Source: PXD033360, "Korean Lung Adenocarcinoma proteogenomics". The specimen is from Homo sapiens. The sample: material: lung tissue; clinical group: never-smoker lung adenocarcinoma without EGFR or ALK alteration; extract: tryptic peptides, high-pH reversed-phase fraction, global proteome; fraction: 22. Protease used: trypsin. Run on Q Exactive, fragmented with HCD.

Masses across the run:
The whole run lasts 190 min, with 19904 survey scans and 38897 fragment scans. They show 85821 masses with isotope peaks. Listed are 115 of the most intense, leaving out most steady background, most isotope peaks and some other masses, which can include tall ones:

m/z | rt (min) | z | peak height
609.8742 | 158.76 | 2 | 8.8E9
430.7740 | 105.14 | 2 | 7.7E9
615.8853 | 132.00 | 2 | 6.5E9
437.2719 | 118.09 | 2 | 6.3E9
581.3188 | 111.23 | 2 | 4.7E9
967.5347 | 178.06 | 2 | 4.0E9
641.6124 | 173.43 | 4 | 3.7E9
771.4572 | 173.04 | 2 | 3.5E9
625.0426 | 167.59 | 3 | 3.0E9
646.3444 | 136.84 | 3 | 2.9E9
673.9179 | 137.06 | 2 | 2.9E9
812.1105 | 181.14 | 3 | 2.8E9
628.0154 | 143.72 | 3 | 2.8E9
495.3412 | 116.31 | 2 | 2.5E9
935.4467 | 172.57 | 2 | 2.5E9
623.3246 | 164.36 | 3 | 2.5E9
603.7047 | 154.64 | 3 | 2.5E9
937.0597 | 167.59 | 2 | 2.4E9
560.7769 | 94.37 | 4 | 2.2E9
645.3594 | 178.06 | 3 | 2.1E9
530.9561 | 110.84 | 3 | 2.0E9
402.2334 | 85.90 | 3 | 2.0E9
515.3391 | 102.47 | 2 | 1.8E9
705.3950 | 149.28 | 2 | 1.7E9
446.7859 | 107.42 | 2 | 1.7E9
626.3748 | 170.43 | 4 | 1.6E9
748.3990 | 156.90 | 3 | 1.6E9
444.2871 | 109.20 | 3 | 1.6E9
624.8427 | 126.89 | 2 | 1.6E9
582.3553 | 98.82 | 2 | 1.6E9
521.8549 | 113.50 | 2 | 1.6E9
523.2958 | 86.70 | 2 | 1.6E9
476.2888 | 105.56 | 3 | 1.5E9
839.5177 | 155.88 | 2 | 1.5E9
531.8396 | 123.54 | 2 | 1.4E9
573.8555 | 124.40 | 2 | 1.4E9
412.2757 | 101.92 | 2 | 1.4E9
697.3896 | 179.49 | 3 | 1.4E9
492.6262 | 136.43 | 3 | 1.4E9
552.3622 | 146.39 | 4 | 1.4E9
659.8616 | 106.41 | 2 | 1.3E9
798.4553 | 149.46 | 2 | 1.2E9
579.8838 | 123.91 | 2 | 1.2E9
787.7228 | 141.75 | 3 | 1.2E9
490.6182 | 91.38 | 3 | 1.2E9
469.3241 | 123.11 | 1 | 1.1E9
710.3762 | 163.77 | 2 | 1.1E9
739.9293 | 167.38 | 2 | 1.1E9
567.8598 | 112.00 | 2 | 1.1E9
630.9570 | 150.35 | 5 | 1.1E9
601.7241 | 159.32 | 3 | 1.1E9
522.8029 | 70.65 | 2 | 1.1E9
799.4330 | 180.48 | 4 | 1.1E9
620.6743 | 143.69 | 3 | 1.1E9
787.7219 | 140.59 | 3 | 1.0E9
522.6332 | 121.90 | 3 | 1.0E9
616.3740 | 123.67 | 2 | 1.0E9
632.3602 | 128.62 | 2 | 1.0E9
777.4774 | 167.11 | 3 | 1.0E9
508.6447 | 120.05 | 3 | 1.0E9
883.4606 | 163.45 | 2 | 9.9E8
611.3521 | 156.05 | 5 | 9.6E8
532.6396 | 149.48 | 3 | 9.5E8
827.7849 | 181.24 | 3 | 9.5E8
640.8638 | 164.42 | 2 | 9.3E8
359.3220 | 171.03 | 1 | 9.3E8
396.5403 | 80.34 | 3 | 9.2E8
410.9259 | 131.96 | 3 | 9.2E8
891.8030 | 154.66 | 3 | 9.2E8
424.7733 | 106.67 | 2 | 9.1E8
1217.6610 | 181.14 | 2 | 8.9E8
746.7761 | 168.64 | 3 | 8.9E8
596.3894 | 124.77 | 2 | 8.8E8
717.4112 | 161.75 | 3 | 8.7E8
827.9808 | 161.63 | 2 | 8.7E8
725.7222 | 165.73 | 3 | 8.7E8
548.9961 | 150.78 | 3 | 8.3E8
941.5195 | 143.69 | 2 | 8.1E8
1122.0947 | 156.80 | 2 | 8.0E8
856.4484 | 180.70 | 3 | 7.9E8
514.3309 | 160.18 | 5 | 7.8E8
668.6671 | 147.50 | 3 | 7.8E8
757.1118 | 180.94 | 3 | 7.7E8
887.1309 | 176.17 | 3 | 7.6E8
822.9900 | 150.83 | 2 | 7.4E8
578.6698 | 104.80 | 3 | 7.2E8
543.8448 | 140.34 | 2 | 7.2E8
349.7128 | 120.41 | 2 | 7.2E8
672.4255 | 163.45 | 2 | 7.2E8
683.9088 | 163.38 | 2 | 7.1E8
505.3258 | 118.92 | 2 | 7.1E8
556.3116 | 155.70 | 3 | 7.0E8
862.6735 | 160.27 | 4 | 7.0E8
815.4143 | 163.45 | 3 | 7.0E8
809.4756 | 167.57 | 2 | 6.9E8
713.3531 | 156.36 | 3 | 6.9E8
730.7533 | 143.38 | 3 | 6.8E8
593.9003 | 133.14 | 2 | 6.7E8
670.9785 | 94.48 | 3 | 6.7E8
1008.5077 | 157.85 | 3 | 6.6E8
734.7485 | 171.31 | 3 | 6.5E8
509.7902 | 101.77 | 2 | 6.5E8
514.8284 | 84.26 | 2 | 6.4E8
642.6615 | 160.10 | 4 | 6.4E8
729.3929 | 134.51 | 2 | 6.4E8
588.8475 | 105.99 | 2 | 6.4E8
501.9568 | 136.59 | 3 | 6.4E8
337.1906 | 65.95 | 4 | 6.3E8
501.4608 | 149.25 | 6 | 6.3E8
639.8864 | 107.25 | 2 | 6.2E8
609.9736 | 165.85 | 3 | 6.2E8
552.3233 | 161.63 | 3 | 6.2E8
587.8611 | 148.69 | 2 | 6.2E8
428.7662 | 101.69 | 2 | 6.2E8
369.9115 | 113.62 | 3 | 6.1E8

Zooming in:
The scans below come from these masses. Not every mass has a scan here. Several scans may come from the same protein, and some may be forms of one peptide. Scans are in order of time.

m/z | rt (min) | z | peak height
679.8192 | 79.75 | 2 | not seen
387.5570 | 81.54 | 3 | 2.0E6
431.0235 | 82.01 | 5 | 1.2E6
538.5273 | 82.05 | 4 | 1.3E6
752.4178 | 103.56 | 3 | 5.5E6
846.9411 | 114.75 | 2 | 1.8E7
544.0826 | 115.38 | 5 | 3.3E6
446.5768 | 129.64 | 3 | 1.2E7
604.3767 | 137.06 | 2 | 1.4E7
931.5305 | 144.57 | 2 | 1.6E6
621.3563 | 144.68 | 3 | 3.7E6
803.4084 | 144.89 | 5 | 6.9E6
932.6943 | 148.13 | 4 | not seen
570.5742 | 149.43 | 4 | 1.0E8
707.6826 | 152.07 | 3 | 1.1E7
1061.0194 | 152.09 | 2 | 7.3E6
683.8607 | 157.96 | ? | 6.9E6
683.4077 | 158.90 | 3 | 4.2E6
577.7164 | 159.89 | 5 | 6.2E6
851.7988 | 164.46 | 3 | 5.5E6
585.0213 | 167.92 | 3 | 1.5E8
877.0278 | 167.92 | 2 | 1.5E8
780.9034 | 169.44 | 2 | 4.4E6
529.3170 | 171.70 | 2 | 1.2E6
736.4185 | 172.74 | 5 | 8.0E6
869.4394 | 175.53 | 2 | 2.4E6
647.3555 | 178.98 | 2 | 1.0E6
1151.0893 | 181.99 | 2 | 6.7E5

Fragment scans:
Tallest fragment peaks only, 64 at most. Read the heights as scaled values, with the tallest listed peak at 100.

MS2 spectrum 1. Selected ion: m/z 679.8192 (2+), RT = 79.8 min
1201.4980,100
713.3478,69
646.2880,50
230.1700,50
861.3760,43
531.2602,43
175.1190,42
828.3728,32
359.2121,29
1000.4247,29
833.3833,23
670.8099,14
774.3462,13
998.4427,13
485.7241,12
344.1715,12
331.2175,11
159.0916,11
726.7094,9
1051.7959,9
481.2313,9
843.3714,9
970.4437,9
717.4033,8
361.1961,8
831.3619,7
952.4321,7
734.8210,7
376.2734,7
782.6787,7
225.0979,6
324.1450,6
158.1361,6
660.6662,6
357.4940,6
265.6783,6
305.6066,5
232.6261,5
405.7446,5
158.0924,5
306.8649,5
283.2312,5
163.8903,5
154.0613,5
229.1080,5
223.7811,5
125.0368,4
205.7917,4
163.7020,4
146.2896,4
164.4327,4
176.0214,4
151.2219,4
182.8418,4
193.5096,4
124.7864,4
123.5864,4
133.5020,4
Candidate sequences:
1) [+229.1629]-EGDDQSHWR	99%
From: Carbonic anhydrase 9 (CA9, Q16790)
Peak identities: 175.1190 y1 | 361.1961 y2 | 713.3478 y5 | 828.3728 y6 | 1000.4247 y8 | 359.2121 b1 | 531.2602 b3 | 646.2880 b4 | 774.3462 b5 | 861.3760 b6 | 998.4427 b7 | 158.0924 y1-17 | 344.1715 y2-17 | 481.2313 y3-17 | 843.3714 b6-18 | 331.2175 a1 | 833.3833 a6 | 970.4437 a7 | 670.8099 precursor-18^2 | 225.0979 int. SH | 324.1450 int. HW | 159.0916 imm W | 230.1700 intact tag

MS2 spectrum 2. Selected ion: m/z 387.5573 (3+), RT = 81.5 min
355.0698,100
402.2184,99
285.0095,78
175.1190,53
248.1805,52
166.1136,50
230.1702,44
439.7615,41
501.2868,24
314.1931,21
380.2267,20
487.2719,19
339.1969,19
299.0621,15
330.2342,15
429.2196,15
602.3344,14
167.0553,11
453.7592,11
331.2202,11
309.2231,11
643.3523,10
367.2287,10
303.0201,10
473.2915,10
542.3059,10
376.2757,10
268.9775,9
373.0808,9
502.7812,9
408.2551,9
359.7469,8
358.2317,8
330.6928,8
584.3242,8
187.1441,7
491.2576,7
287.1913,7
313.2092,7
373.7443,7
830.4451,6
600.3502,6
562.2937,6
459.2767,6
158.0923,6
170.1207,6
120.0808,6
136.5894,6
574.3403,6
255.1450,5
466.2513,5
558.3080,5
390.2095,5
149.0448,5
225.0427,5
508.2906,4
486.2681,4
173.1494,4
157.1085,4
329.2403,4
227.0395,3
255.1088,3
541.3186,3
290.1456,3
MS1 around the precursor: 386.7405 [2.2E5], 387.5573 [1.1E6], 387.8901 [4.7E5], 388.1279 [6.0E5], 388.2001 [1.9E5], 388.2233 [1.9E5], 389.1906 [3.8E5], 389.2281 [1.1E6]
Candidate sequences:
1) [+229.1629]-GDVTIDRR	99%
From: Pleckstrin homology domain-containing family A member 5 (PLEKHA5, Q9HAU0)
Peak identities: 175.1190 y1 | 331.2202 y2 | 166.1136 y2^2 | 330.6928 y5^2 | 380.2267 y6^2 | 287.1913 b1 | 402.2184 b2 | 501.2868 b3 | 602.3344 b4 | 830.4451 b6 | 157.1085 y1-18 | 158.0923 y1-17 | 313.2092 y2-18 | 314.1931 y2-17 | 429.2196 y3-17 | 541.3186 y4-18 | 542.3059 y4-17 | 643.3523 y5-17 | 584.3242 b4-18 | 473.2915 a3 | 574.3403 a4 | 486.2681 int. TIDR | 230.1702 intact tag

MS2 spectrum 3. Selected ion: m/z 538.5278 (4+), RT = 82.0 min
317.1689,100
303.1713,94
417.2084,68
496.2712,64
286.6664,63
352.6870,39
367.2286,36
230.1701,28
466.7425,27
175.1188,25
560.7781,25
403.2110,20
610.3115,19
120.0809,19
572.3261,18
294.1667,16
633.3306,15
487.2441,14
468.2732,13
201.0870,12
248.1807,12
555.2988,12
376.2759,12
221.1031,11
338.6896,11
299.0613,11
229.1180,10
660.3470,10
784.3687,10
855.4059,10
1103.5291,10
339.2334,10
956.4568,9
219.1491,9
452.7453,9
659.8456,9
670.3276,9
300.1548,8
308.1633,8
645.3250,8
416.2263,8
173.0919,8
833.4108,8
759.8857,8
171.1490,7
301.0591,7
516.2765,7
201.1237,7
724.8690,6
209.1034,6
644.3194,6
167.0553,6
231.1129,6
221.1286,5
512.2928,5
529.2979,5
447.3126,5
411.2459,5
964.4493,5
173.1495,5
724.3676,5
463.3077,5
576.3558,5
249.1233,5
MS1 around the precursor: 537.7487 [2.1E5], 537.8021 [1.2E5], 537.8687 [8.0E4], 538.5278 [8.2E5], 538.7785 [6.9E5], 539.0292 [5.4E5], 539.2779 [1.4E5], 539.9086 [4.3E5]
Candidate sequences:
1) [+229.1629]-HEHAEVVFTANDSGPRR	99%
From: Transthyretin (TTR, P02766)
Peak identities: 175.1188 y1 | 572.3261 y5 | 286.6664 y5^2 | 487.2441 y9^2 | 560.7781 y10^2 | 610.3115 y11^2 | 659.8456 y12^2 | 724.3676 y13^2 | 759.8857 y14^2 | 367.2286 b1 | 496.2712 b2 | 633.3306 b3 | 317.1689 b3^2 | 352.6870 b4^2 | 833.4108 b5 | 417.2084 b5^2 | 466.7425 b6^2 | 516.2765 b7^2 | 411.2459 y3-17 | 555.2988 y5-17 | 670.3276 y6-17 | 784.3687 y7-17 | 855.4059 y8-17 | 956.4568 y9-17 | 1103.5291 y10-17 | 308.1633 b3-18^2 | 339.2334 a1 | 468.2732 a2 | 173.0919 int. TA | 201.0870 int. AE | 201.1237 int. EV-28 | 209.1034 int. HA | 221.1286 int. FT-28 | 229.1180 int. EV | 231.1129 int. FT-18 | 249.1233 int. FT | 300.1548 int. AEV | 120.0809 imm F | 230.1701 intact tag | 660.3470 y12^2+i | 724.8690 y13^2+i

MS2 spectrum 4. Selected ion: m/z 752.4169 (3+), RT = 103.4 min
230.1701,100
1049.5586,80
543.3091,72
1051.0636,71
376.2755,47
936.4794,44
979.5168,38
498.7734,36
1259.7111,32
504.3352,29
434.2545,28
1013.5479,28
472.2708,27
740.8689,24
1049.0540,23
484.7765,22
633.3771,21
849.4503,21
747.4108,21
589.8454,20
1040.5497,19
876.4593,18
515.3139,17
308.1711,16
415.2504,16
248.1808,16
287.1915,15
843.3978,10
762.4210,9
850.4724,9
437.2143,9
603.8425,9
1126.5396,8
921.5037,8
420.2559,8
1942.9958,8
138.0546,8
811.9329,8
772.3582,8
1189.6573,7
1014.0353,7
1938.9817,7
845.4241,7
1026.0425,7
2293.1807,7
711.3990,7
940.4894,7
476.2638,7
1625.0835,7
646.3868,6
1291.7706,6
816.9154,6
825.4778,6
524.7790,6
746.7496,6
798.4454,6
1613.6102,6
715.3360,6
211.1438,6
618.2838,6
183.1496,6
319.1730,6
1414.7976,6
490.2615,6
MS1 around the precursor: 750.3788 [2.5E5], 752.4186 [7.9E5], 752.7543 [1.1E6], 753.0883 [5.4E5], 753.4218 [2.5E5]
Candidate sequences:
1) [+229.1629]-GQGAPAREPIISSEEQK[+229.1629]	99%
From: Cilia- and flagella-associated protein 298 (CFAP298, P57076)
Peak identities: 376.2755 y1 | 504.3352 y2 | 633.3771 y3 | 762.4210 y4 | 849.4503 y5 | 936.4794 y6 | 1049.5586 y7 | 1259.7111 y9 | 287.1915 b1 | 415.2504 b2 | 472.2708 b3 | 543.3091 b4 | 711.3990 b6 | 434.2545 b7^2 | 498.7734 b8^2 | 603.8425 b10^2 | 747.4108 b13^2 | 811.9329 b14^2 | 876.4593 b15^2 | 940.4894 b16^2 | 850.4724 b7-17 | 979.5168 b8-17 | 490.2615 b8-17^2 | 1189.6573 b10-17 | 515.3139 a4 | 183.1496 int. PI-28 | 211.1438 int. PI | 230.1701 intact tag

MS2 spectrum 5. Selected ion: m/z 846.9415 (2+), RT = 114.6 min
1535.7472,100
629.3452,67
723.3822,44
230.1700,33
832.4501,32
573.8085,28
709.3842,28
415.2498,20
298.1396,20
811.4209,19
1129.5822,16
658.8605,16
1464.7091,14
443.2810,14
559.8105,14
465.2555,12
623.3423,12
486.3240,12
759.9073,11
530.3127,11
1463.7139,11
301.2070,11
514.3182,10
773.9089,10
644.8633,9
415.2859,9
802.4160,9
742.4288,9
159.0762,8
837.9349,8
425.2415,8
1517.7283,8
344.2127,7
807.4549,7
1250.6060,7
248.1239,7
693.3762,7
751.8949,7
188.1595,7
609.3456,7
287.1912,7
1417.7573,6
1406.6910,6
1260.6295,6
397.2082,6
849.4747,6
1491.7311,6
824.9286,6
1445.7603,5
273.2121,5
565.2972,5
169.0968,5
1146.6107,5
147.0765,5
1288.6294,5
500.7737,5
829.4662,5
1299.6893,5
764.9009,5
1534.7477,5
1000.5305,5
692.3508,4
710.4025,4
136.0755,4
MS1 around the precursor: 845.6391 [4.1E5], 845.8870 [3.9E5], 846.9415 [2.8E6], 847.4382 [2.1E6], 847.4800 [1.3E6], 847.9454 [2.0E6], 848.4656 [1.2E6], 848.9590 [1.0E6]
Candidate sequences:
1) [+229.1629]-GGVSYRPAEVAETGA	99%
From: Carbonic anhydrase 9 (CA9, Q16790)
Peak identities: 147.0765 y2 | 248.1239 y3 | 1250.6060 y12 | 1406.6910 y14 | 287.1912 b1 | 344.2127 b2 | 443.2810 b3 | 530.3127 b4 | 693.3762 b5 | 849.4747 b6 | 1146.6107 b9 | 573.8085 b9^2 | 623.3423 b10^2 | 658.8605 b11^2 | 1445.7603 b12 | 723.3822 b12^2 | 773.9089 b13^2 | 802.4160 b14^2 | 832.4501 b6-17 | 465.2555 b7-17^2 | 500.7737 b8-17^2 | 1129.5822 b9-17 | 565.2972 b9-17^2 | 1299.6893 b11-17 | 764.9009 b13-18^2 | 415.2859 a3 | 1417.7573 a12 | 837.9349 precursor-18^2 | 298.1396 int. PAE | 397.2082 int. PAEV | 136.0755 imm Y | 230.1700 intact tag

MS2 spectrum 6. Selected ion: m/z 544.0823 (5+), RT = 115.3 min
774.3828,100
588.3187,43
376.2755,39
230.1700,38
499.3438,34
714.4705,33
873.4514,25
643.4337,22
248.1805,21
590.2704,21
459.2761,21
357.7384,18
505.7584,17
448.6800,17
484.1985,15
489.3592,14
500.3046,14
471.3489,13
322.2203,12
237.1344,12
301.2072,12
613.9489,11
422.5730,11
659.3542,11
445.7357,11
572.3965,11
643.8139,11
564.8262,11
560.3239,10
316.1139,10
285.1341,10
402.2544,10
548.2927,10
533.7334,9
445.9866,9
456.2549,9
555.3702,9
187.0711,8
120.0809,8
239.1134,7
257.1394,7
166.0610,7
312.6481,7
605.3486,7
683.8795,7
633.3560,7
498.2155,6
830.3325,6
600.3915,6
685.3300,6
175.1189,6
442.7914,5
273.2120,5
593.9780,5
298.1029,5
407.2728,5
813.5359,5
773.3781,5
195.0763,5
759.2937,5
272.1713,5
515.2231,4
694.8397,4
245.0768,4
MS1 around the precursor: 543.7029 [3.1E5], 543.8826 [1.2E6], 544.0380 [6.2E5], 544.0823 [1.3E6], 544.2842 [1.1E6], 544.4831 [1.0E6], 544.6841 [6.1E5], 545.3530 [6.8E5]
Candidate sequences:
1) [+229.1629]-ATGEADVHFETHEDAVAAM[+15.9949]LK[+229.1629]	90%
From: G-rich sequence factor 1 (GRSF1, Q12849)
Peak identities: 376.2755 y1 | 489.3592 y2 | 301.2072 b1 | 402.2544 b2 | 459.2761 b3 | 588.3187 b4 | 659.3542 b5 | 774.3828 b6 | 873.4514 b7 | 505.7584 b8^2 | 643.8139 b10^2 | 590.2704 b14^3 | 613.9489 b15^3 | 471.3489 y2-18 | 572.3965 y3-64 | 643.4337 y4-64 | 714.4705 y5-64 | 813.5359 y6-64 | 685.3300 b11-18^2 | 273.2120 a1 | 560.3239 a4 | 187.0711 int. GE | 237.1344 int. VH | 239.1134 int. TH | 245.0768 int. ED | 257.1394 int. HF-28 | 285.1341 int. HF | 298.1029 int. EAD-18 | 316.1139 int. EAD | 515.2231 int. HFET | 120.0809 imm F | 230.1700 intact tag

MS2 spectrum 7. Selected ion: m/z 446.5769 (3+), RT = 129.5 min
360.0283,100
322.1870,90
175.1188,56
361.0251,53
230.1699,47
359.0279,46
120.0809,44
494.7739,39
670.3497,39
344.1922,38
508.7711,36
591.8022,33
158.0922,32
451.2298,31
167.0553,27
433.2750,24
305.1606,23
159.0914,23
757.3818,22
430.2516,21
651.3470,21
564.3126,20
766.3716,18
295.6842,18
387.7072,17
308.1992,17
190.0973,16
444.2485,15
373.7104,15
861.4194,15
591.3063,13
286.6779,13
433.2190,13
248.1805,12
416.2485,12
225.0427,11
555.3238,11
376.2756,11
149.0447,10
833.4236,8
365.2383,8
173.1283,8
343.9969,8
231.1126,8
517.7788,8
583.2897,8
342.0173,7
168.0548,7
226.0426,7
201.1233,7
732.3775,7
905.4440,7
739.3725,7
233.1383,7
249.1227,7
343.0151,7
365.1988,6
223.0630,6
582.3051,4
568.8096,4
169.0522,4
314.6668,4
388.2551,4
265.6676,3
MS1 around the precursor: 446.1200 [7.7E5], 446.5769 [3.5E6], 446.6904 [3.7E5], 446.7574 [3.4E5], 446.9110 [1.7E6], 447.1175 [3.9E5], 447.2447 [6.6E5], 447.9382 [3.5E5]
Candidate sequences:
1) [+229.1629]-WRDSLEFR	99%
From: Alpha-1-antichymotrypsin (SERPINA3, P01011)
Peak identities: 175.1188 y1 | 322.1870 y2 | 451.2298 y3 | 564.3126 y4 | 651.3470 y5 | 766.3716 y6 | 416.2485 b1 | 286.6779 b2^2 | 344.1922 b3^2 | 387.7072 b4^2 | 444.2485 b5^2 | 508.7711 b6^2 | 582.3051 b7^2 | 158.0922 y1-17 | 305.1606 y2-17 | 433.2190 y3-18 | 905.4440 y7-17 | 555.3238 b2-17 | 670.3497 b3-17 | 757.3818 b4-17 | 388.2551 a1 | 173.1283 int. SL-28 | 201.1233 int. SL | 120.0809 imm F | 159.0914 imm W | 230.1699 intact tag

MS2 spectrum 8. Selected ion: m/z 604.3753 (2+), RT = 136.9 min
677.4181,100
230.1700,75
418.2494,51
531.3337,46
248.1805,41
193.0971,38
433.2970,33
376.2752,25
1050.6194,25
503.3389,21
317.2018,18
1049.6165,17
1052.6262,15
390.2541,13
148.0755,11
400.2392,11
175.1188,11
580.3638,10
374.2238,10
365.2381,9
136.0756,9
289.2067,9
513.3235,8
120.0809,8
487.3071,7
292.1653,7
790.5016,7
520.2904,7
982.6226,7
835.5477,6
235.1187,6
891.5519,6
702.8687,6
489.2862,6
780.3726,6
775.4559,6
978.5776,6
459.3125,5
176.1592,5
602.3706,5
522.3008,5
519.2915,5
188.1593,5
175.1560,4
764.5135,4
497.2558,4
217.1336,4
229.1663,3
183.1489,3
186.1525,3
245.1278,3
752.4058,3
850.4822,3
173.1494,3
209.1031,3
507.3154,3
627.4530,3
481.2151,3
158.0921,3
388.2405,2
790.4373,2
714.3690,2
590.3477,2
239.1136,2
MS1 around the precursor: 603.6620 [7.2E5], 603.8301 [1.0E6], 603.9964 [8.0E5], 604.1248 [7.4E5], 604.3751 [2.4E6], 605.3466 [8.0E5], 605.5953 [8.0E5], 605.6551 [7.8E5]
Candidate sequences:
1) [+229.1629]-STLPFGK[+229.1629]	99%
From: Hematopoietic prostaglandin D synthase (HPGDS, O60760)
Peak identities: 376.2752 y1 | 433.2970 y2 | 580.3638 y3 | 677.4181 y4 | 790.5016 y5 | 891.5519 y6 | 317.2018 b1 | 418.2494 b2 | 531.3337 b3 | 775.4559 b5 | 400.2392 b2-18 | 513.3235 b3-18 | 289.2067 a1 | 390.2541 a2 | 503.3389 a3 | 217.1336 int. PF-28 | 245.1278 int. PF | 120.0809 imm F | 230.1700 intact tag

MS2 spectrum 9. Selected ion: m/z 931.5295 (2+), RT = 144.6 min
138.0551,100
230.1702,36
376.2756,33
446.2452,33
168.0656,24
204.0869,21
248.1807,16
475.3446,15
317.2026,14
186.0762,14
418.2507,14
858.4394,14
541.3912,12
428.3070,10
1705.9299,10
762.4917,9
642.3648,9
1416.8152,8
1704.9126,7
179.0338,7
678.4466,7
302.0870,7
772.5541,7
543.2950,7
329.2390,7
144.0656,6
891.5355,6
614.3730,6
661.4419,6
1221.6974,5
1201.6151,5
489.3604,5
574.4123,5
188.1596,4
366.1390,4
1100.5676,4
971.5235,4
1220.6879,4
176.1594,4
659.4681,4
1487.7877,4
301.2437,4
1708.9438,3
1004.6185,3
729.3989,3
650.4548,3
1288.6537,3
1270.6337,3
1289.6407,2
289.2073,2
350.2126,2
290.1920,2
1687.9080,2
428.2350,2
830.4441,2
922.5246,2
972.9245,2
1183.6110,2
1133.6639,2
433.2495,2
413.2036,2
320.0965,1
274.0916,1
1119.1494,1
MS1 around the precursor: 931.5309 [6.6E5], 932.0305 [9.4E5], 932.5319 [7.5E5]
Candidate sequences:
1) [+229.1629]-SEPVSEIETSVVK[+229.1629]	99%
From: Pleckstrin homology domain-containing family A member 5 (PLEKHA5, Q9HAU0)
Peak identities: 376.2756 y1 | 475.3446 y2 | 574.4123 y3 | 661.4419 y4 | 762.4917 y5 | 891.5355 y6 | 1004.6185 y7 | 1133.6639 y8 | 1220.6879 y9 | 1416.8152 y11 | 317.2026 b1 | 446.2452 b2 | 543.2950 b3 | 642.3648 b4 | 729.3989 b5 | 858.4394 b6 | 971.5235 b7 | 1100.5676 b8 | 1201.6151 b9 | 1288.6537 b10 | 428.2350 b2-18 | 1183.6110 b9-18 | 1270.6337 b10-18 | 289.2073 a1 | 418.2507 a2 | 614.3730 a4 | 830.4441 a6 | 922.5246 precursor-18^2 | 413.2036 int. EPVS | 230.1702 intact tag | 1221.6974 y9+i

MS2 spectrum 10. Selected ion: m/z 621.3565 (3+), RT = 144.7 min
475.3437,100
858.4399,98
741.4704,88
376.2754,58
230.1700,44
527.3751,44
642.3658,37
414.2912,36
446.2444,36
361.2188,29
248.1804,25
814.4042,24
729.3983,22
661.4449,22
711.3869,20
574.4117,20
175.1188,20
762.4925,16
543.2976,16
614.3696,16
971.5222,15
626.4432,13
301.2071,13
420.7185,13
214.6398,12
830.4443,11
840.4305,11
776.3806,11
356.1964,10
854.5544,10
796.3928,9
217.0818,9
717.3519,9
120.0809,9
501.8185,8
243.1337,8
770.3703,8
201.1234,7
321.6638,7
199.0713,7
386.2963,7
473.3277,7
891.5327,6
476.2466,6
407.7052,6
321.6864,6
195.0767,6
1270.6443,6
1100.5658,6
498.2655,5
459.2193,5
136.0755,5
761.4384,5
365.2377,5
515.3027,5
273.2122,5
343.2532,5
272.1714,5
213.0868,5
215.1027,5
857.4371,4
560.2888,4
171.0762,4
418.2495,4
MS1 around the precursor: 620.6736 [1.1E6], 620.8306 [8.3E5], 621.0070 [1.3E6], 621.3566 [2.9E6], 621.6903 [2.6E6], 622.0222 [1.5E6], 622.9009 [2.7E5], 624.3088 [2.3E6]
The same neutral mass as scan 9, in a different charge state and at about the same time. Shared peaks include that scan's b7, b8, y1, y2, y3, y4, y5 and y6.
Candidate sequences:
1) [+229.1629]-SEPVSEIETSVVK[+229.1629]	99%
From: Pleckstrin homology domain-containing family A member 5 (PLEKHA5, Q9HAU0)
Peak identities: 376.2754 y1 | 475.3437 y2 | 574.4117 y3 | 661.4449 y4 | 762.4925 y5 | 891.5327 y6 | 446.2444 b2 | 543.2976 b3 | 642.3658 b4 | 729.3983 b5 | 858.4399 b6 | 971.5222 b7 | 1100.5658 b8 | 711.3869 b5-18 | 840.4305 b6-18 | 1270.6443 b10-18 | 418.2495 a2 | 515.3027 a3 | 614.3696 a4 | 830.4443 a6 | 199.0713 int. SE-18 | 217.0818 int. SE | 243.1337 int. EI | 230.1700 intact tag

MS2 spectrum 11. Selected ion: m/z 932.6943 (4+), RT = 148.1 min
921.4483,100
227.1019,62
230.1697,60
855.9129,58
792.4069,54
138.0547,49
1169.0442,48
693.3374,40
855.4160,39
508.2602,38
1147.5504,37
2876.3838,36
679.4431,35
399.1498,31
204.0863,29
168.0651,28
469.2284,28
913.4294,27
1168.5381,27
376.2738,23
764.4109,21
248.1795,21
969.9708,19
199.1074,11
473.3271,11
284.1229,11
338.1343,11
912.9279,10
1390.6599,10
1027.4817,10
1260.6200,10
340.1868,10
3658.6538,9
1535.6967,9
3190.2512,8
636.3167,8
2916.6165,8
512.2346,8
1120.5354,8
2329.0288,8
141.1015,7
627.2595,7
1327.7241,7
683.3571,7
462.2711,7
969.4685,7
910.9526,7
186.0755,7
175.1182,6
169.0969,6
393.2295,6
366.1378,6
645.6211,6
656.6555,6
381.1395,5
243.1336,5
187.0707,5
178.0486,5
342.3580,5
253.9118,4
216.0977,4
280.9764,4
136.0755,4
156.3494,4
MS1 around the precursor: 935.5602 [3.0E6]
Candidate sequences:
1) [+229.1629]-YDQGVEPELEPADDLDGGTEEQGEQDFRK[+229.1629] at M+3	99%
From: Harmonin (USH1C, Q9Y6N9)
Peak identities: 376.2738 y1 | 679.4431 y3 | 855.4160 y13^2 | 912.9279 y14^2 | 969.4685 y15^2 | 1168.5381 y19^2 | 393.2295 b1 | 508.2602 b2 | 636.3167 b3 | 693.3374 b4 | 792.4069 b5 | 921.4483 b6 | 1147.5504 b8 | 1260.6200 b9 | 764.4109 a5 | 216.0977 int. GGT | 284.1229 int. PAD | 340.1868 int. PEL | 399.1498 int. PADD | 469.2284 int. EPEL | 512.2346 int. PADDL | 627.2595 int. PADDLD | 136.0755 imm Y | 230.1697 intact tag | 855.9129 y13^2+i | 913.4294 y14^2+i | 969.9708 y15^2+i | 1169.0442 y19^2+i

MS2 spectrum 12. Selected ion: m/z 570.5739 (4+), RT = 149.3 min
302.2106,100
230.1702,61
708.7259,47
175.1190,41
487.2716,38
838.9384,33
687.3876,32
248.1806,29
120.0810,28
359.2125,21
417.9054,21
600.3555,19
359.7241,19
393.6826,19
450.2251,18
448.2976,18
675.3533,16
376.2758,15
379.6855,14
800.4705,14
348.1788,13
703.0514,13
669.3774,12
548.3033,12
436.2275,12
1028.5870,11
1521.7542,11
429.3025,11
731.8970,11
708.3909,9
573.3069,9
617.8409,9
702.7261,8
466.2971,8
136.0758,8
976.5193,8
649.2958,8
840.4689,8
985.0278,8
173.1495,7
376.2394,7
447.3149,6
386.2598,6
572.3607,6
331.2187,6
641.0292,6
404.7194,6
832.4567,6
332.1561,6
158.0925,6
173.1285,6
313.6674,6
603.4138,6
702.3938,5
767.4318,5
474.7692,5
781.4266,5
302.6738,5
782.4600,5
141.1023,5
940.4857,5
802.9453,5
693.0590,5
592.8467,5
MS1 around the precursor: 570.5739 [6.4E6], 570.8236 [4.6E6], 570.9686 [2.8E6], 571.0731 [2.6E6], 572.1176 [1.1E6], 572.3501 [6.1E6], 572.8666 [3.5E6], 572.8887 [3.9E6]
Candidate sequences:
1) [+229.1629]-EQLSLLDRFTEDAK[+229.1629]R	99%
From: Alpha-1-antichymotrypsin (SERPINA3, P01011)
Peak identities: 175.1190 y1 | 603.4138 y3 | 302.2106 y3^2 | 359.7241 y4^2 | 474.7692 y6^2 | 548.3033 y7^2 | 417.9054 y8^3 | 840.4689 y12^2 | 641.0292 y14^3 | 359.2125 b1 | 487.2716 b2 | 600.3555 b3 | 687.3876 b4 | 800.4705 b5 | 1028.5870 b7 | 592.8467 b8^2 | 781.4266 b11^2 | 838.9384 b12^2 | 702.3938 b14^3 | 158.0925 y1-17 | 617.8409 y8-17^2 | 675.3533 y9-17^2 | 731.8970 y10-17^2 | 669.3774 b4-18 | 782.4600 b5-18 | 708.3909 b10-17^2 | 331.2187 a1 | 572.3607 a3 | 429.3025 int. AK[+229.1629] | 120.0810 imm F | 230.1702 intact tag | 702.7261 b14^3+i

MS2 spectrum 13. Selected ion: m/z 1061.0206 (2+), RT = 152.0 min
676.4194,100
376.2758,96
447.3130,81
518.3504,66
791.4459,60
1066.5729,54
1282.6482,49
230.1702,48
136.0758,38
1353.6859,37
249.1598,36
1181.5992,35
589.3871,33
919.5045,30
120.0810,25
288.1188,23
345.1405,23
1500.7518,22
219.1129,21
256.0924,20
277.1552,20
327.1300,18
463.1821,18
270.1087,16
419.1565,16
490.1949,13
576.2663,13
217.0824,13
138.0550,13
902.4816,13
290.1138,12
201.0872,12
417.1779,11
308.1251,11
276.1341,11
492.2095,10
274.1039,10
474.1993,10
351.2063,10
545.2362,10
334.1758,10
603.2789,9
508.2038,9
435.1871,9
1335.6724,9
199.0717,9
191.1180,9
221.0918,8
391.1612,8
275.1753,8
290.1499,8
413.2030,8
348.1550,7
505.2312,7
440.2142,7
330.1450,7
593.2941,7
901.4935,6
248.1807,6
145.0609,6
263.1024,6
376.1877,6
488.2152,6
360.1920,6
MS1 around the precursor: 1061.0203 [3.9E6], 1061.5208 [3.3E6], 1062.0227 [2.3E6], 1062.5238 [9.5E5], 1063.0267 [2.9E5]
Candidate sequences:
1) LYGSEAFATDFQDSAAAK[+229.1629]	99%
From: Alpha-1-antichymotrypsin (SERPINA3, P01011)
Peak identities: 376.2758 y1 | 447.3130 y2 | 518.3504 y3 | 589.3871 y4 | 676.4194 y5 | 791.4459 y6 | 919.5045 y7 | 1066.5729 y8 | 1181.5992 y9 | 1282.6482 y10 | 1353.6859 y11 | 1500.7518 y12 | 277.1552 b2 | 334.1758 b3 | 901.4935 y7-18 | 902.4816 y7-17 | 1335.6724 y11-18 | 603.2789 b6-18 | 249.1598 a2 | 145.0609 int. GS | 191.1180 int. AF-28 | 199.0717 int. SE-18 | 201.0872 int. EA | 217.0824 int. SE | 219.1129 int. AF | 221.0918 int. YG | 256.0924 int. GSE-18 | 263.1024 int. DF | 270.1087 int. SEA-18 | 274.1039 int. GSE | 276.1341 int. FQ | 288.1188 int. SEA | 290.1138 int. YGS-18 | 290.1499 int. AFA | 308.1251 int. YGS | 330.1450 int. EAF-18 | 345.1405 int. GSEA | 348.1550 int. EAF | 391.1612 int. DFQ | 435.1871 int. SEAF | 492.2095 int. TDFQ | 120.0810 imm F | 136.0758 imm Y | 230.1702 intact tag

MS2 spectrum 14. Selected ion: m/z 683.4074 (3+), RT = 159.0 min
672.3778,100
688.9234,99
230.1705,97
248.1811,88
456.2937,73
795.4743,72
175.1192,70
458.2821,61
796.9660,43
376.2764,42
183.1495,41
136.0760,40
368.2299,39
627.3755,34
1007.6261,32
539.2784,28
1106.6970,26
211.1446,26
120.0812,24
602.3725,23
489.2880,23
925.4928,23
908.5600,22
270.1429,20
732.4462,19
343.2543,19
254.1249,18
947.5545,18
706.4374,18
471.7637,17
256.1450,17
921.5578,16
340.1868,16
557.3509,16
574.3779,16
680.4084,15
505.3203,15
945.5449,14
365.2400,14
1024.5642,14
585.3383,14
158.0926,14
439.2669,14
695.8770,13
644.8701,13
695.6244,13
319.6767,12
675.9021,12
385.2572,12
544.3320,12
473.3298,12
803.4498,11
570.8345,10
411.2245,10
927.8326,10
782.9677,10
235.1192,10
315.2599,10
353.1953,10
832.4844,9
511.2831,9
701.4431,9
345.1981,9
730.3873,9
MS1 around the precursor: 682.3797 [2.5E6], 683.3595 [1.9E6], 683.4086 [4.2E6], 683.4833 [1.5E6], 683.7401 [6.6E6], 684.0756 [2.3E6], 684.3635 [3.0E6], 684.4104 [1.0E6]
Candidate sequences:
1) [+229.1629]-LDVDNRVVLPIEAPIR	99%
From: Cytochrome c oxidase subunit 2 (MT-CO2, P00403)
Peak identities: 175.1192 y1 | 385.2572 y3 | 456.2937 y4 | 585.3383 y5 | 795.4743 y7 | 908.5600 y8 | 1007.6261 y9 | 1106.6970 y10 | 688.9234 y12^2 | 343.2543 b1 | 458.2821 b2 | 557.3509 b3 | 672.3778 b4 | 471.7637 b6^2 | 570.8345 b8^2 | 627.3755 b9^2 | 675.9021 b10^2 | 732.4462 b11^2 | 796.9660 b12^2 | 832.4844 b13^2 | 158.0926 y1-17 | 368.2299 y3-17 | 439.2669 y4-17 | 680.4084 y6-18 | 925.4928 b6-17 | 1024.5642 b7-17 | 315.2599 a1 | 183.1495 int. LP-28 | 211.1446 int. LP | 340.1868 int. PIE | 411.2245 int. PIEA | 230.1705 intact tag

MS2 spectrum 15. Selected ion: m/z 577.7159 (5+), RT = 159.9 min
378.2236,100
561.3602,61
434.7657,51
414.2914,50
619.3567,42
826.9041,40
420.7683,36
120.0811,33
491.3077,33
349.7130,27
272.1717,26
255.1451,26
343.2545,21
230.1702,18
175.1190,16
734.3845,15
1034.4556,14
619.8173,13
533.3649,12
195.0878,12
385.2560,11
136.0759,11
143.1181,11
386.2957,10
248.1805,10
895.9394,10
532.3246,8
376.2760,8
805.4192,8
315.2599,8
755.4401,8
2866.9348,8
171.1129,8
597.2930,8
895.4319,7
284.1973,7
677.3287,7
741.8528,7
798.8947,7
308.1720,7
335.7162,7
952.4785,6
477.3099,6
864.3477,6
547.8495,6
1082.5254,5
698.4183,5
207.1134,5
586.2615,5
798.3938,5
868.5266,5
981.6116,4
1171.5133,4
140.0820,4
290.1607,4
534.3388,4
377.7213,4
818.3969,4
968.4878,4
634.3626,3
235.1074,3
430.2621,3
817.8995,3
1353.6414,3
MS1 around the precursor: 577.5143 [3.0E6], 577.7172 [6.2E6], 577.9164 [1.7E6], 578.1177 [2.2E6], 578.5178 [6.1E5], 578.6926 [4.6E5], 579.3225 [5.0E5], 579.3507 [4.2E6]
Candidate sequences:
1) [+229.1629]-LAFHGILLHGLEDRNYADSFLPR at M+1	99%
From: Selenocysteine-specific elongation factor (EEFSEC, P57772)
Peak identities: 175.1190 y1 | 272.1717 y2 | 385.2560 y3 | 532.3246 y4 | 619.3567 y5 | 734.3845 y6 | 805.4192 y7 | 968.4878 y8 | 1082.5254 y9 | 619.8173 y10^2 | 677.3287 y11^2 | 741.8528 y12^2 | 798.3938 y13^2 | 826.9041 y14^2 | 895.4319 y15^2 | 597.2930 y15^3 | 343.2545 b1 | 414.2914 b2 | 561.3602 b3 | 698.4183 b4 | 349.7130 b4^2 | 755.4401 b5 | 378.2236 b5^2 | 868.5266 b6 | 434.7657 b6^2 | 981.6116 b7 | 491.3077 b7^2 | 547.8495 b8^2 | 430.2621 b10^3 | 255.1451 y2-17 | 817.8995 y14-18^2 | 818.3969 y14-17^2 | 315.2599 a1 | 386.2957 a2 | 533.3649 a3 | 143.1181 int. GI-28 | 171.1129 int. GI | 195.0878 int. HG | 207.1134 int. YA-28 | 235.1074 int. YA | 284.1973 int. GIL | 308.1720 int. HGI | 120.0811 imm F | 136.0759 imm Y | 230.1702 intact tag | 798.8947 y13^2+i | 895.9394 y15^2+i

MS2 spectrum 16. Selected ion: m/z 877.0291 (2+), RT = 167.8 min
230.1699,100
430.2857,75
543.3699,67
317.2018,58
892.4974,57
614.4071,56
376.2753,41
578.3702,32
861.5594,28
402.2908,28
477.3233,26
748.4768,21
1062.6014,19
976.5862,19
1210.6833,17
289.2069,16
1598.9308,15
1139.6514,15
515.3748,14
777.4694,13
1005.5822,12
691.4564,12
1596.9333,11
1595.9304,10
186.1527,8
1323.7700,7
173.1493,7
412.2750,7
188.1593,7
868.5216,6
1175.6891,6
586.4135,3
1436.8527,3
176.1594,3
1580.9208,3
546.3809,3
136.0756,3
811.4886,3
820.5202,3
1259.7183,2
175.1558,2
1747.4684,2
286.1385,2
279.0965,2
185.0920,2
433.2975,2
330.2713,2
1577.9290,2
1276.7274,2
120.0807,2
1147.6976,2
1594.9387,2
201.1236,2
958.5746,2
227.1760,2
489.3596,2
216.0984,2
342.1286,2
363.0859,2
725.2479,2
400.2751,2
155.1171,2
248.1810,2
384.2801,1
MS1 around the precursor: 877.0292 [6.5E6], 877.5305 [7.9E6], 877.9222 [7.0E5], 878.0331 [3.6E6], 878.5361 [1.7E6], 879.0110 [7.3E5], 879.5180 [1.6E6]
Candidate sequences:
1) [+229.1629]-SLLAYDLGLTTK[+229.1629]	99%
From: Myeloid cell nuclear differentiation antigen (MNDA, P41218)
Peak identities: 376.2753 y1 | 477.3233 y2 | 578.3702 y3 | 691.4564 y4 | 748.4768 y5 | 861.5594 y6 | 976.5862 y7 | 1139.6514 y8 | 1210.6833 y9 | 1323.7700 y10 | 1436.8527 y11 | 317.2018 b1 | 430.2857 b2 | 543.3699 b3 | 614.4071 b4 | 777.4694 b5 | 892.4974 b6 | 1005.5822 b7 | 1062.6014 b8 | 1175.6891 b9 | 1276.7274 b10 | 958.5746 y7-18 | 412.2750 b2-18 | 289.2069 a1 | 402.2908 a2 | 515.3748 a3 | 586.4135 a4 | 1147.6976 a9 | 868.5216 precursor-17^2 | 227.1760 int. LL | 279.0965 int. YD | 286.1385 int. DLG | 136.0756 imm Y | 230.1699 intact tag

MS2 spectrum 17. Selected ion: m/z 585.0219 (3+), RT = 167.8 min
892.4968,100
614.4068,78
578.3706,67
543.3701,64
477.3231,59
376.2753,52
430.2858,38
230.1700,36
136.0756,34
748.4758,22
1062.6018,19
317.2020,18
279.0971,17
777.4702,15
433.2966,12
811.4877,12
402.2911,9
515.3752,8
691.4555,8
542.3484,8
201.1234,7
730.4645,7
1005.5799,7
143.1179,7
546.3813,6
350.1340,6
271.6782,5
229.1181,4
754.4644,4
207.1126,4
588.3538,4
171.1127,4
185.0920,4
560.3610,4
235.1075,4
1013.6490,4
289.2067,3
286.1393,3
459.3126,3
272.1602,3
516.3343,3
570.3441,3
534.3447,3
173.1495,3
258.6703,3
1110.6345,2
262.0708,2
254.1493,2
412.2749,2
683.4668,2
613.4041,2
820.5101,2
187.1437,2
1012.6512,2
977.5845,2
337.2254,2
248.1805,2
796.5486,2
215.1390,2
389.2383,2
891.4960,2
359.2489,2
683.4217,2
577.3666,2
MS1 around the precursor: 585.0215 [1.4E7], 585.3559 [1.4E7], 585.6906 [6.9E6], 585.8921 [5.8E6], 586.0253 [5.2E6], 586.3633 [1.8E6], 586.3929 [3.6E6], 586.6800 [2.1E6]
The same neutral mass as scan 16, in a different charge state and at about the same time. Recurring here: that scan's b6, b7, b8, y1, y2, y3, y4 and y5.
Candidate sequences:
1) [+229.1629]-SLLAYDLGLTTK[+229.1629]	99%
From: Myeloid cell nuclear differentiation antigen (MNDA, P41218)
Peak identities: 376.2753 y1 | 477.3231 y2 | 578.3706 y3 | 691.4555 y4 | 748.4758 y5 | 317.2020 b1 | 430.2858 b2 | 543.3701 b3 | 614.4068 b4 | 777.4702 b5 | 892.4968 b6 | 1005.5799 b7 | 1062.6018 b8 | 359.2489 y1-17 | 459.3126 y2-18 | 560.3610 y3-18 | 337.2254 y4-18^2 | 730.4645 y5-18 | 412.2749 b2-18 | 289.2067 a1 | 402.2911 a2 | 515.3752 a3 | 977.5845 a7 | 143.1179 int. LG-28 | 171.1127 int. LG | 187.1437 int. LT-28 | 201.1234 int. DL-28 | 207.1126 int. AY-28 | 215.1390 int. LT | 229.1181 int. DL | 235.1075 int. AY | 254.1493 int. GLT-18 | 272.1602 int. GLT | 279.0971 int. YD | 286.1393 int. DLG | 350.1340 int. AYD | 136.0756 imm Y | 230.1700 intact tag

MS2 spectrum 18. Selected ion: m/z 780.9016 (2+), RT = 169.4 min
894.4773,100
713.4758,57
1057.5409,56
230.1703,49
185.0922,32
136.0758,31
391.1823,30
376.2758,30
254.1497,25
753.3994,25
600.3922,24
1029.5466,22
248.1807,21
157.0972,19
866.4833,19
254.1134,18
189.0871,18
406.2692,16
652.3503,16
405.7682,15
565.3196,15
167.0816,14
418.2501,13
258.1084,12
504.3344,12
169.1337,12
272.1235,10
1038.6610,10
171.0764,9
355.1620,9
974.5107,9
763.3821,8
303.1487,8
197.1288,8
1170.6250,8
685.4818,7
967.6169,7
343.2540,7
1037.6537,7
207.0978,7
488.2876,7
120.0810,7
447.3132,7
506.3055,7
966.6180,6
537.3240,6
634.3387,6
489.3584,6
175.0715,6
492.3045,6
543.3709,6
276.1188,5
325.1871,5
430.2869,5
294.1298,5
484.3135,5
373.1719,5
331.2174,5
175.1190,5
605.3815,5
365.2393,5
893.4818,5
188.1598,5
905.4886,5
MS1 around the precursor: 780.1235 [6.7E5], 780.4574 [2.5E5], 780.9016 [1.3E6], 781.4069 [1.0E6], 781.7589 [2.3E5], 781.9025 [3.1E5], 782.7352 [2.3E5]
Candidate sequences:
1) [+229.1629]-TSFSELYLPSST	99%
From: Enolase-phosphatase E1 (ENOPH1, Q9UHY7)
Peak identities: 207.0978 y2 | 294.1298 y3 | 391.1823 y4 | 331.2174 b1 | 418.2501 b2 | 565.3196 b3 | 652.3503 b4 | 894.4773 b6 | 1057.5409 b7 | 1170.6250 b8 | 189.0871 y2-18 | 276.1188 y3-18 | 373.1719 y4-18 | 634.3387 b4-18 | 763.3821 b5-18 | 537.3240 a3 | 866.4833 a6 | 1029.5466 a7 | 254.1134 int. PSS-18 | 272.1235 int. PSS | 120.0810 imm F | 136.0758 imm Y | 230.1703 intact tag

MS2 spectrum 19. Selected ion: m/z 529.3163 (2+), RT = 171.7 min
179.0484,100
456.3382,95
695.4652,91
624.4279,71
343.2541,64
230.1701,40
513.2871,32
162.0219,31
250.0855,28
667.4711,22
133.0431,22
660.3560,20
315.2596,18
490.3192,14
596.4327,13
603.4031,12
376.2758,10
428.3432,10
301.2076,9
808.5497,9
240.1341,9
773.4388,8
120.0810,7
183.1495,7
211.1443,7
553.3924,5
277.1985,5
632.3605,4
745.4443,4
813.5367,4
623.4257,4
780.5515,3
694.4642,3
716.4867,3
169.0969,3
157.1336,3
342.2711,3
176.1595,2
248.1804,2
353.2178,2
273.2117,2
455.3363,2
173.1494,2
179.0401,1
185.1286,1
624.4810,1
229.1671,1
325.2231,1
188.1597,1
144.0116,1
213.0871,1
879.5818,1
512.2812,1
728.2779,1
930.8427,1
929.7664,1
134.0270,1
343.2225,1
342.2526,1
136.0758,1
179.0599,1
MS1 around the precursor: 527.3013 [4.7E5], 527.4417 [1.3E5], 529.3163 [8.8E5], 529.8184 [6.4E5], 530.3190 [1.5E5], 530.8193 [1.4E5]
Candidate sequences:
1) [+229.1629]-LLPAALAC[+57.0215]	99%
From: Mesothelin (MSLN, Q13421)
Peak identities: 179.0484 y1 | 250.0855 y2 | 343.2541 b1 | 456.3382 b2 | 553.3924 b3 | 624.4279 b4 | 695.4652 b5 | 808.5497 b6 | 879.5818 b7 | 315.2596 a1 | 428.3432 a2 | 596.4327 a4 | 667.4711 a5 | 780.5515 a6 | 157.1336 int. AL-28 | 169.0969 int. PA | 183.1495 int. LP-28 | 185.1286 int. AL | 211.1443 int. LP | 240.1341 int. PAA | 353.2178 int. LPAA | 133.0431 imm C(cam) | 230.1701 intact tag

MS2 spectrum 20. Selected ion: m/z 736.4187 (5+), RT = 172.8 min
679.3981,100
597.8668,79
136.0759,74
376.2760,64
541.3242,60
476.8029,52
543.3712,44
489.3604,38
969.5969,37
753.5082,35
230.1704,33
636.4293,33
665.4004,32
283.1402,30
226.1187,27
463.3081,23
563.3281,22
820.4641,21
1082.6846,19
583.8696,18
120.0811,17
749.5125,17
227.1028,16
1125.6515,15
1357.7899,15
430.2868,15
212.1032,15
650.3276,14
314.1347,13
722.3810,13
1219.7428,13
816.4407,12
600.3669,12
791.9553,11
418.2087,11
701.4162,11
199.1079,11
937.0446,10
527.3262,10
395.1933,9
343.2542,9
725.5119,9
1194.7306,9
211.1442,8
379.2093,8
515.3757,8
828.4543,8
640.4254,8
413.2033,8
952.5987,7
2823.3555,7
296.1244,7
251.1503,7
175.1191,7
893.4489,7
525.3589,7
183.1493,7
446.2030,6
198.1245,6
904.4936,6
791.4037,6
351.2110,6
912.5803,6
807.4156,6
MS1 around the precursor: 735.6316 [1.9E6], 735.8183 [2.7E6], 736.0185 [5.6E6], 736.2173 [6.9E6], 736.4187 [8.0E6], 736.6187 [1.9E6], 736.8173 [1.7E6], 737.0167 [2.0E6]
Candidate sequences:
1) [+229.1629]-HK[+229.1629]LDELYPQGYPESVIQHLGYLFLK[+229.1629] at M+3	99%
From: Mesothelin (MSLN, Q13421)
Peak identities: 376.2760 y1 | 489.3604 y2 | 636.4293 y3 | 749.5125 y4 | 912.5803 y5 | 969.5969 y6 | 1082.6846 y7 | 1219.7428 y8 | 937.0446 y14^2 | 952.5987 b4 | 476.8029 b4^2 | 541.3242 b5^2 | 1194.7306 b6 | 597.8668 b6^2 | 1357.7899 b7 | 679.3981 b7^2 | 791.9553 b9^2 | 820.4641 b10^2 | 198.1245 int. PQ-28 | 199.1079 int. PE-28 | 226.1187 int. PQ | 227.1028 int. PE | 251.1503 int. HL | 283.1402 int. PQG | 296.1244 int. PES-18 | 314.1347 int. PES | 379.2093 int. IQH | 413.2033 int. PESV | 446.2030 int. YPQG | 120.0811 imm F | 136.0759 imm Y | 230.1704 intact tag

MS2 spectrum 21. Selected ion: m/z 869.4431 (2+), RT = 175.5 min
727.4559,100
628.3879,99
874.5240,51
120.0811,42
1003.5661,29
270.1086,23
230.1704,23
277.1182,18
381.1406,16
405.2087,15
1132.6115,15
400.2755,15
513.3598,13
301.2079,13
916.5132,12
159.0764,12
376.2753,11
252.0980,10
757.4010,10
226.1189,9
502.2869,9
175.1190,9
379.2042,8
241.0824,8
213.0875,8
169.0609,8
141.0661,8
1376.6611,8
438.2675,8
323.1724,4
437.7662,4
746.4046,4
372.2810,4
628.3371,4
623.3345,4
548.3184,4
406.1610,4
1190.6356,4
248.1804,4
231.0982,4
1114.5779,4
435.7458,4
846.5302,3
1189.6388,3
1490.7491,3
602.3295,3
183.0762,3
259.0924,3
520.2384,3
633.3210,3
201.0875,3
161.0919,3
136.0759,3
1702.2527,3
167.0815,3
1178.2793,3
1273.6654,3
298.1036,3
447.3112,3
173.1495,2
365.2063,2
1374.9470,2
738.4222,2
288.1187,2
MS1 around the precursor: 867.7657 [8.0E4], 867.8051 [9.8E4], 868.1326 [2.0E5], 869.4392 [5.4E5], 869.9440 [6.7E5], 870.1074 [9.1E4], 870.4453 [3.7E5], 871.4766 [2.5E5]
Candidate sequences:
1) [+229.1629]-AVLDVFEEGTEASAA	99%
From: Alpha-1-antichymotrypsin (SERPINA3, P01011)
Peak identities: 161.0919 y2 | 301.2079 b1 | 400.2755 b2 | 513.3598 b3 | 628.3879 b4 | 727.4559 b5 | 874.5240 b6 | 1003.5661 b7 | 1132.6115 b8 | 1189.6388 b9 | 1490.7491 b12 | 372.2810 a2 | 846.5302 a6 | 141.0661 int. GT-18 | 159.0764 int. GT | 183.0762 int. EA-18 | 201.0875 int. EA | 213.0875 int. TE-18 | 231.0982 int. TE | 241.0824 int. EE-18 | 259.0924 int. EE | 270.1086 int. EGT-18 | 277.1182 int. FE | 288.1187 int. EGT | 406.1610 int. FEE | 120.0811 imm F | 230.1704 intact tag | 1190.6356 b9+i

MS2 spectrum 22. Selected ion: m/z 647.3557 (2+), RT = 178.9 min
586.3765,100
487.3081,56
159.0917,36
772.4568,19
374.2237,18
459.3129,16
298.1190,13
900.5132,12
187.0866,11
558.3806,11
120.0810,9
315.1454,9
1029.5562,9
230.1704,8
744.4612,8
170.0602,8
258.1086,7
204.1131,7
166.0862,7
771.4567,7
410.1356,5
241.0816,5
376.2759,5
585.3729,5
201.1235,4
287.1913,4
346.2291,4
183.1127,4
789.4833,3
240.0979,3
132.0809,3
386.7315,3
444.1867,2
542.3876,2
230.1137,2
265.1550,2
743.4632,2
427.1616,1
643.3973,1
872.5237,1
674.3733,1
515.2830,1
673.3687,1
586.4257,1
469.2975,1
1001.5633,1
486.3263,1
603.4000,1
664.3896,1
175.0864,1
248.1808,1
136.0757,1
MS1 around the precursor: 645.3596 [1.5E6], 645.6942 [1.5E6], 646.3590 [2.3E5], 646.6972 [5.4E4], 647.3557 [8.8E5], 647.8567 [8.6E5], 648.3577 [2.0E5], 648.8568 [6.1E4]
Candidate sequences:
1) [+229.1629]-GSIVWQEVF	99%
From: Beta-hexosaminidase subunit beta (HEXB, P07686)
Peak identities: 166.0862 y1 | 265.1550 y2 | 287.1913 b1 | 374.2237 b2 | 487.3081 b3 | 586.3765 b4 | 772.4568 b5 | 900.5132 b6 | 1029.5562 b7 | 469.2975 b3-18 | 346.2291 a2 | 459.3129 a3 | 558.3806 a4 | 744.4612 a5 | 872.5237 a6 | 1001.5633 a7 | 183.1127 int. SI-18 | 201.1235 int. SI | 230.1137 int. QE-28 | 240.0979 int. QE-18 | 258.1086 int. QE | 315.1454 int. WQ | 444.1867 int. WQE | 120.0810 imm F | 159.0917 imm W | 230.1704 intact tag

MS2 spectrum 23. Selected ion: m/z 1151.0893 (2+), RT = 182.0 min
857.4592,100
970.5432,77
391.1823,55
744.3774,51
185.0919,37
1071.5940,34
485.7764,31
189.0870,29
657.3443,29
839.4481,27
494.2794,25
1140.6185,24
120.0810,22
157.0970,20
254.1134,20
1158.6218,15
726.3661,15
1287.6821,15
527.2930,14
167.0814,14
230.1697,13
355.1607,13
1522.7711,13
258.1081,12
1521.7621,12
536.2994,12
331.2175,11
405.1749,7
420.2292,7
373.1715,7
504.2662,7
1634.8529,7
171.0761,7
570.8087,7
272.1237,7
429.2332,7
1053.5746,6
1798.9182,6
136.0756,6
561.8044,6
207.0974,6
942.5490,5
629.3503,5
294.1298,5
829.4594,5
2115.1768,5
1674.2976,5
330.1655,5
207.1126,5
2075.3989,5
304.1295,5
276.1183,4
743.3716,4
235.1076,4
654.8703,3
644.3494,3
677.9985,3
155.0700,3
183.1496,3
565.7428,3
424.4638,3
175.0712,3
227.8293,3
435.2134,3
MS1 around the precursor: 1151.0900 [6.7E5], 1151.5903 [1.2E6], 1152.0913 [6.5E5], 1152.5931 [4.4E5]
Compared with scan 18, the neutral mass is about 740.38 Da heavier. Recurring here: scan 18's b1, y2, y3 and y4. Moved by the same mass: that scan's b2 to 1158.6218 (b8 here), b6 to 1634.8529 (b12 here).
Candidate sequences:
1) [+229.1629]-TYYSLITSFSELYLPSST	99%
From: Enolase-phosphatase E1 (ENOPH1, Q9UHY7)
Peak identities: 207.0974 y2 | 294.1298 y3 | 391.1823 y4 | 504.2662 y5 | 331.2175 b1 | 494.2794 b2 | 657.3443 b3 | 744.3774 b4 | 857.4592 b5 | 970.5432 b6 | 1071.5940 b7 | 1158.6218 b8 | 1521.7621 b11 | 1634.8529 b12 | 189.0870 y2-18 | 276.1183 y3-18 | 373.1715 y4-18 | 726.3661 b4-18 | 839.4481 b5-18 | 1053.5746 b7-18 | 1140.6185 b8-18 | 1287.6821 b9-18 | 629.3503 a3 | 829.4594 a5 | 942.5490 a6 | 157.0970 int. PS-28 | 167.0814 int. PS-18 | 175.0712 int. SS | 185.0919 int. PS | 207.1126 int. SF-28 | 235.1076 int. SF | 254.1134 int. PSS-18 | 272.1237 int. PSS | 330.1655 int. SEL | 120.0810 imm F | 136.0756 imm Y | 230.1697 intact tag | 1522.7711 b11+i

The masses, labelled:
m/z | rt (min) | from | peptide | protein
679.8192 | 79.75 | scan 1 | [+229.1629]-EGDDQSHWR | CA9
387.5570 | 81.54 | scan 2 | [+229.1629]-GDVTIDRR | PLEKHA5
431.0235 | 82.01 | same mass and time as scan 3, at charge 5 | [+229.1629]-HEHAEVVFTANDSGPRR | TTR
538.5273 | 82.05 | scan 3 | [+229.1629]-HEHAEVVFTANDSGPRR | TTR
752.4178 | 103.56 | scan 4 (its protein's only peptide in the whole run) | [+229.1629]-GQGAPAREPIISSEEQK[+229.1629] | CFAP298 (rests on one peptide)
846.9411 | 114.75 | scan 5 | [+229.1629]-GGVSYRPAEVAETGA | CA9
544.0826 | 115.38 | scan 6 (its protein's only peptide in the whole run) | [+229.1629]-ATGEADVHFETHEDAVAAM[+15.9949]LK[+229.1629] | GRSF1 (rests on one peptide)
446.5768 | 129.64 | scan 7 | [+229.1629]-WRDSLEFR | SERPINA3
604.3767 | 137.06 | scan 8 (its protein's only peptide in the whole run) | [+229.1629]-STLPFGK[+229.1629] | HPGDS (rests on one peptide)
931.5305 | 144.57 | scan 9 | [+229.1629]-SEPVSEIETSVVK[+229.1629] | PLEKHA5
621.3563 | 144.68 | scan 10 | [+229.1629]-SEPVSEIETSVVK[+229.1629] | PLEKHA5
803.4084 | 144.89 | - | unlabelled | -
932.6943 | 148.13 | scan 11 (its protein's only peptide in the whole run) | [+229.1629]-YDQGVEPELEPADDLDGGTEEQGEQDFRK[+229.1629] at M+3 | USH1C (rests on one peptide)
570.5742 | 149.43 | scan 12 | [+229.1629]-EQLSLLDRFTEDAK[+229.1629]R | SERPINA3
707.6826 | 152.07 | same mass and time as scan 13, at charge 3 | LYGSEAFATDFQDSAAAK[+229.1629] | SERPINA3
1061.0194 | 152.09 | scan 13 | LYGSEAFATDFQDSAAAK[+229.1629] | SERPINA3
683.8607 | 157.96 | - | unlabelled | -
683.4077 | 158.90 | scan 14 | [+229.1629]-LDVDNRVVLPIEAPIR | MT-CO2
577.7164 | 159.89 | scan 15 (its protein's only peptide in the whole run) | [+229.1629]-LAFHGILLHGLEDRNYADSFLPR at M+1 | EEFSEC (rests on one peptide)
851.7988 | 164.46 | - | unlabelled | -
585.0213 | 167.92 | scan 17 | [+229.1629]-SLLAYDLGLTTK[+229.1629] | MNDA
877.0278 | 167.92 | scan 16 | [+229.1629]-SLLAYDLGLTTK[+229.1629] | MNDA
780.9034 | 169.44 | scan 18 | [+229.1629]-TSFSELYLPSST | ENOPH1
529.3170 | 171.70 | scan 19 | [+229.1629]-LLPAALAC[+57.0215] | MSLN
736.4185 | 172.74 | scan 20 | [+229.1629]-HK[+229.1629]LDELYPQGYPESVIQHLGYLFLK[+229.1629] at M+3 | MSLN
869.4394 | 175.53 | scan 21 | [+229.1629]-AVLDVFEEGTEASAA | SERPINA3
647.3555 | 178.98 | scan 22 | [+229.1629]-GSIVWQEVF | HEXB
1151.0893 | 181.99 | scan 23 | [+229.1629]-TYYSLITSFSELYLPSST | ENOPH1

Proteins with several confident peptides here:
- Scans 1 and 5: 2 peptides of Carbonic anhydrase 9 (CA9, Q16790). These scans cover residues 134-142 and 445-459 of its 459 residues.
- Scans 2, 9 and 10: 2 peptides of Pleckstrin homology domain-containing family A member 5 (PLEKHA5, Q9HAU0). These scans cover residues 573-580 and 828-840 of its 1116 residues.
- Scans 7, 12, 13 and 21: 4 peptides of Alpha-1-antichymotrypsin (SERPINA3, P01011). These scans cover residues 145-177, 299-306 and 361-375 of its 423 residues.
- Scans 18 and 23: 2 peptides of Enolase-phosphatase E1 (ENOPH1, Q9UHY7). These scans cover residues 244-261 of its 261 residues.
- Scans 19 and 20: 2 peptides of Mesothelin (MSLN, Q13421). These scans cover residues 162-169 and 354-378 of its 630 residues.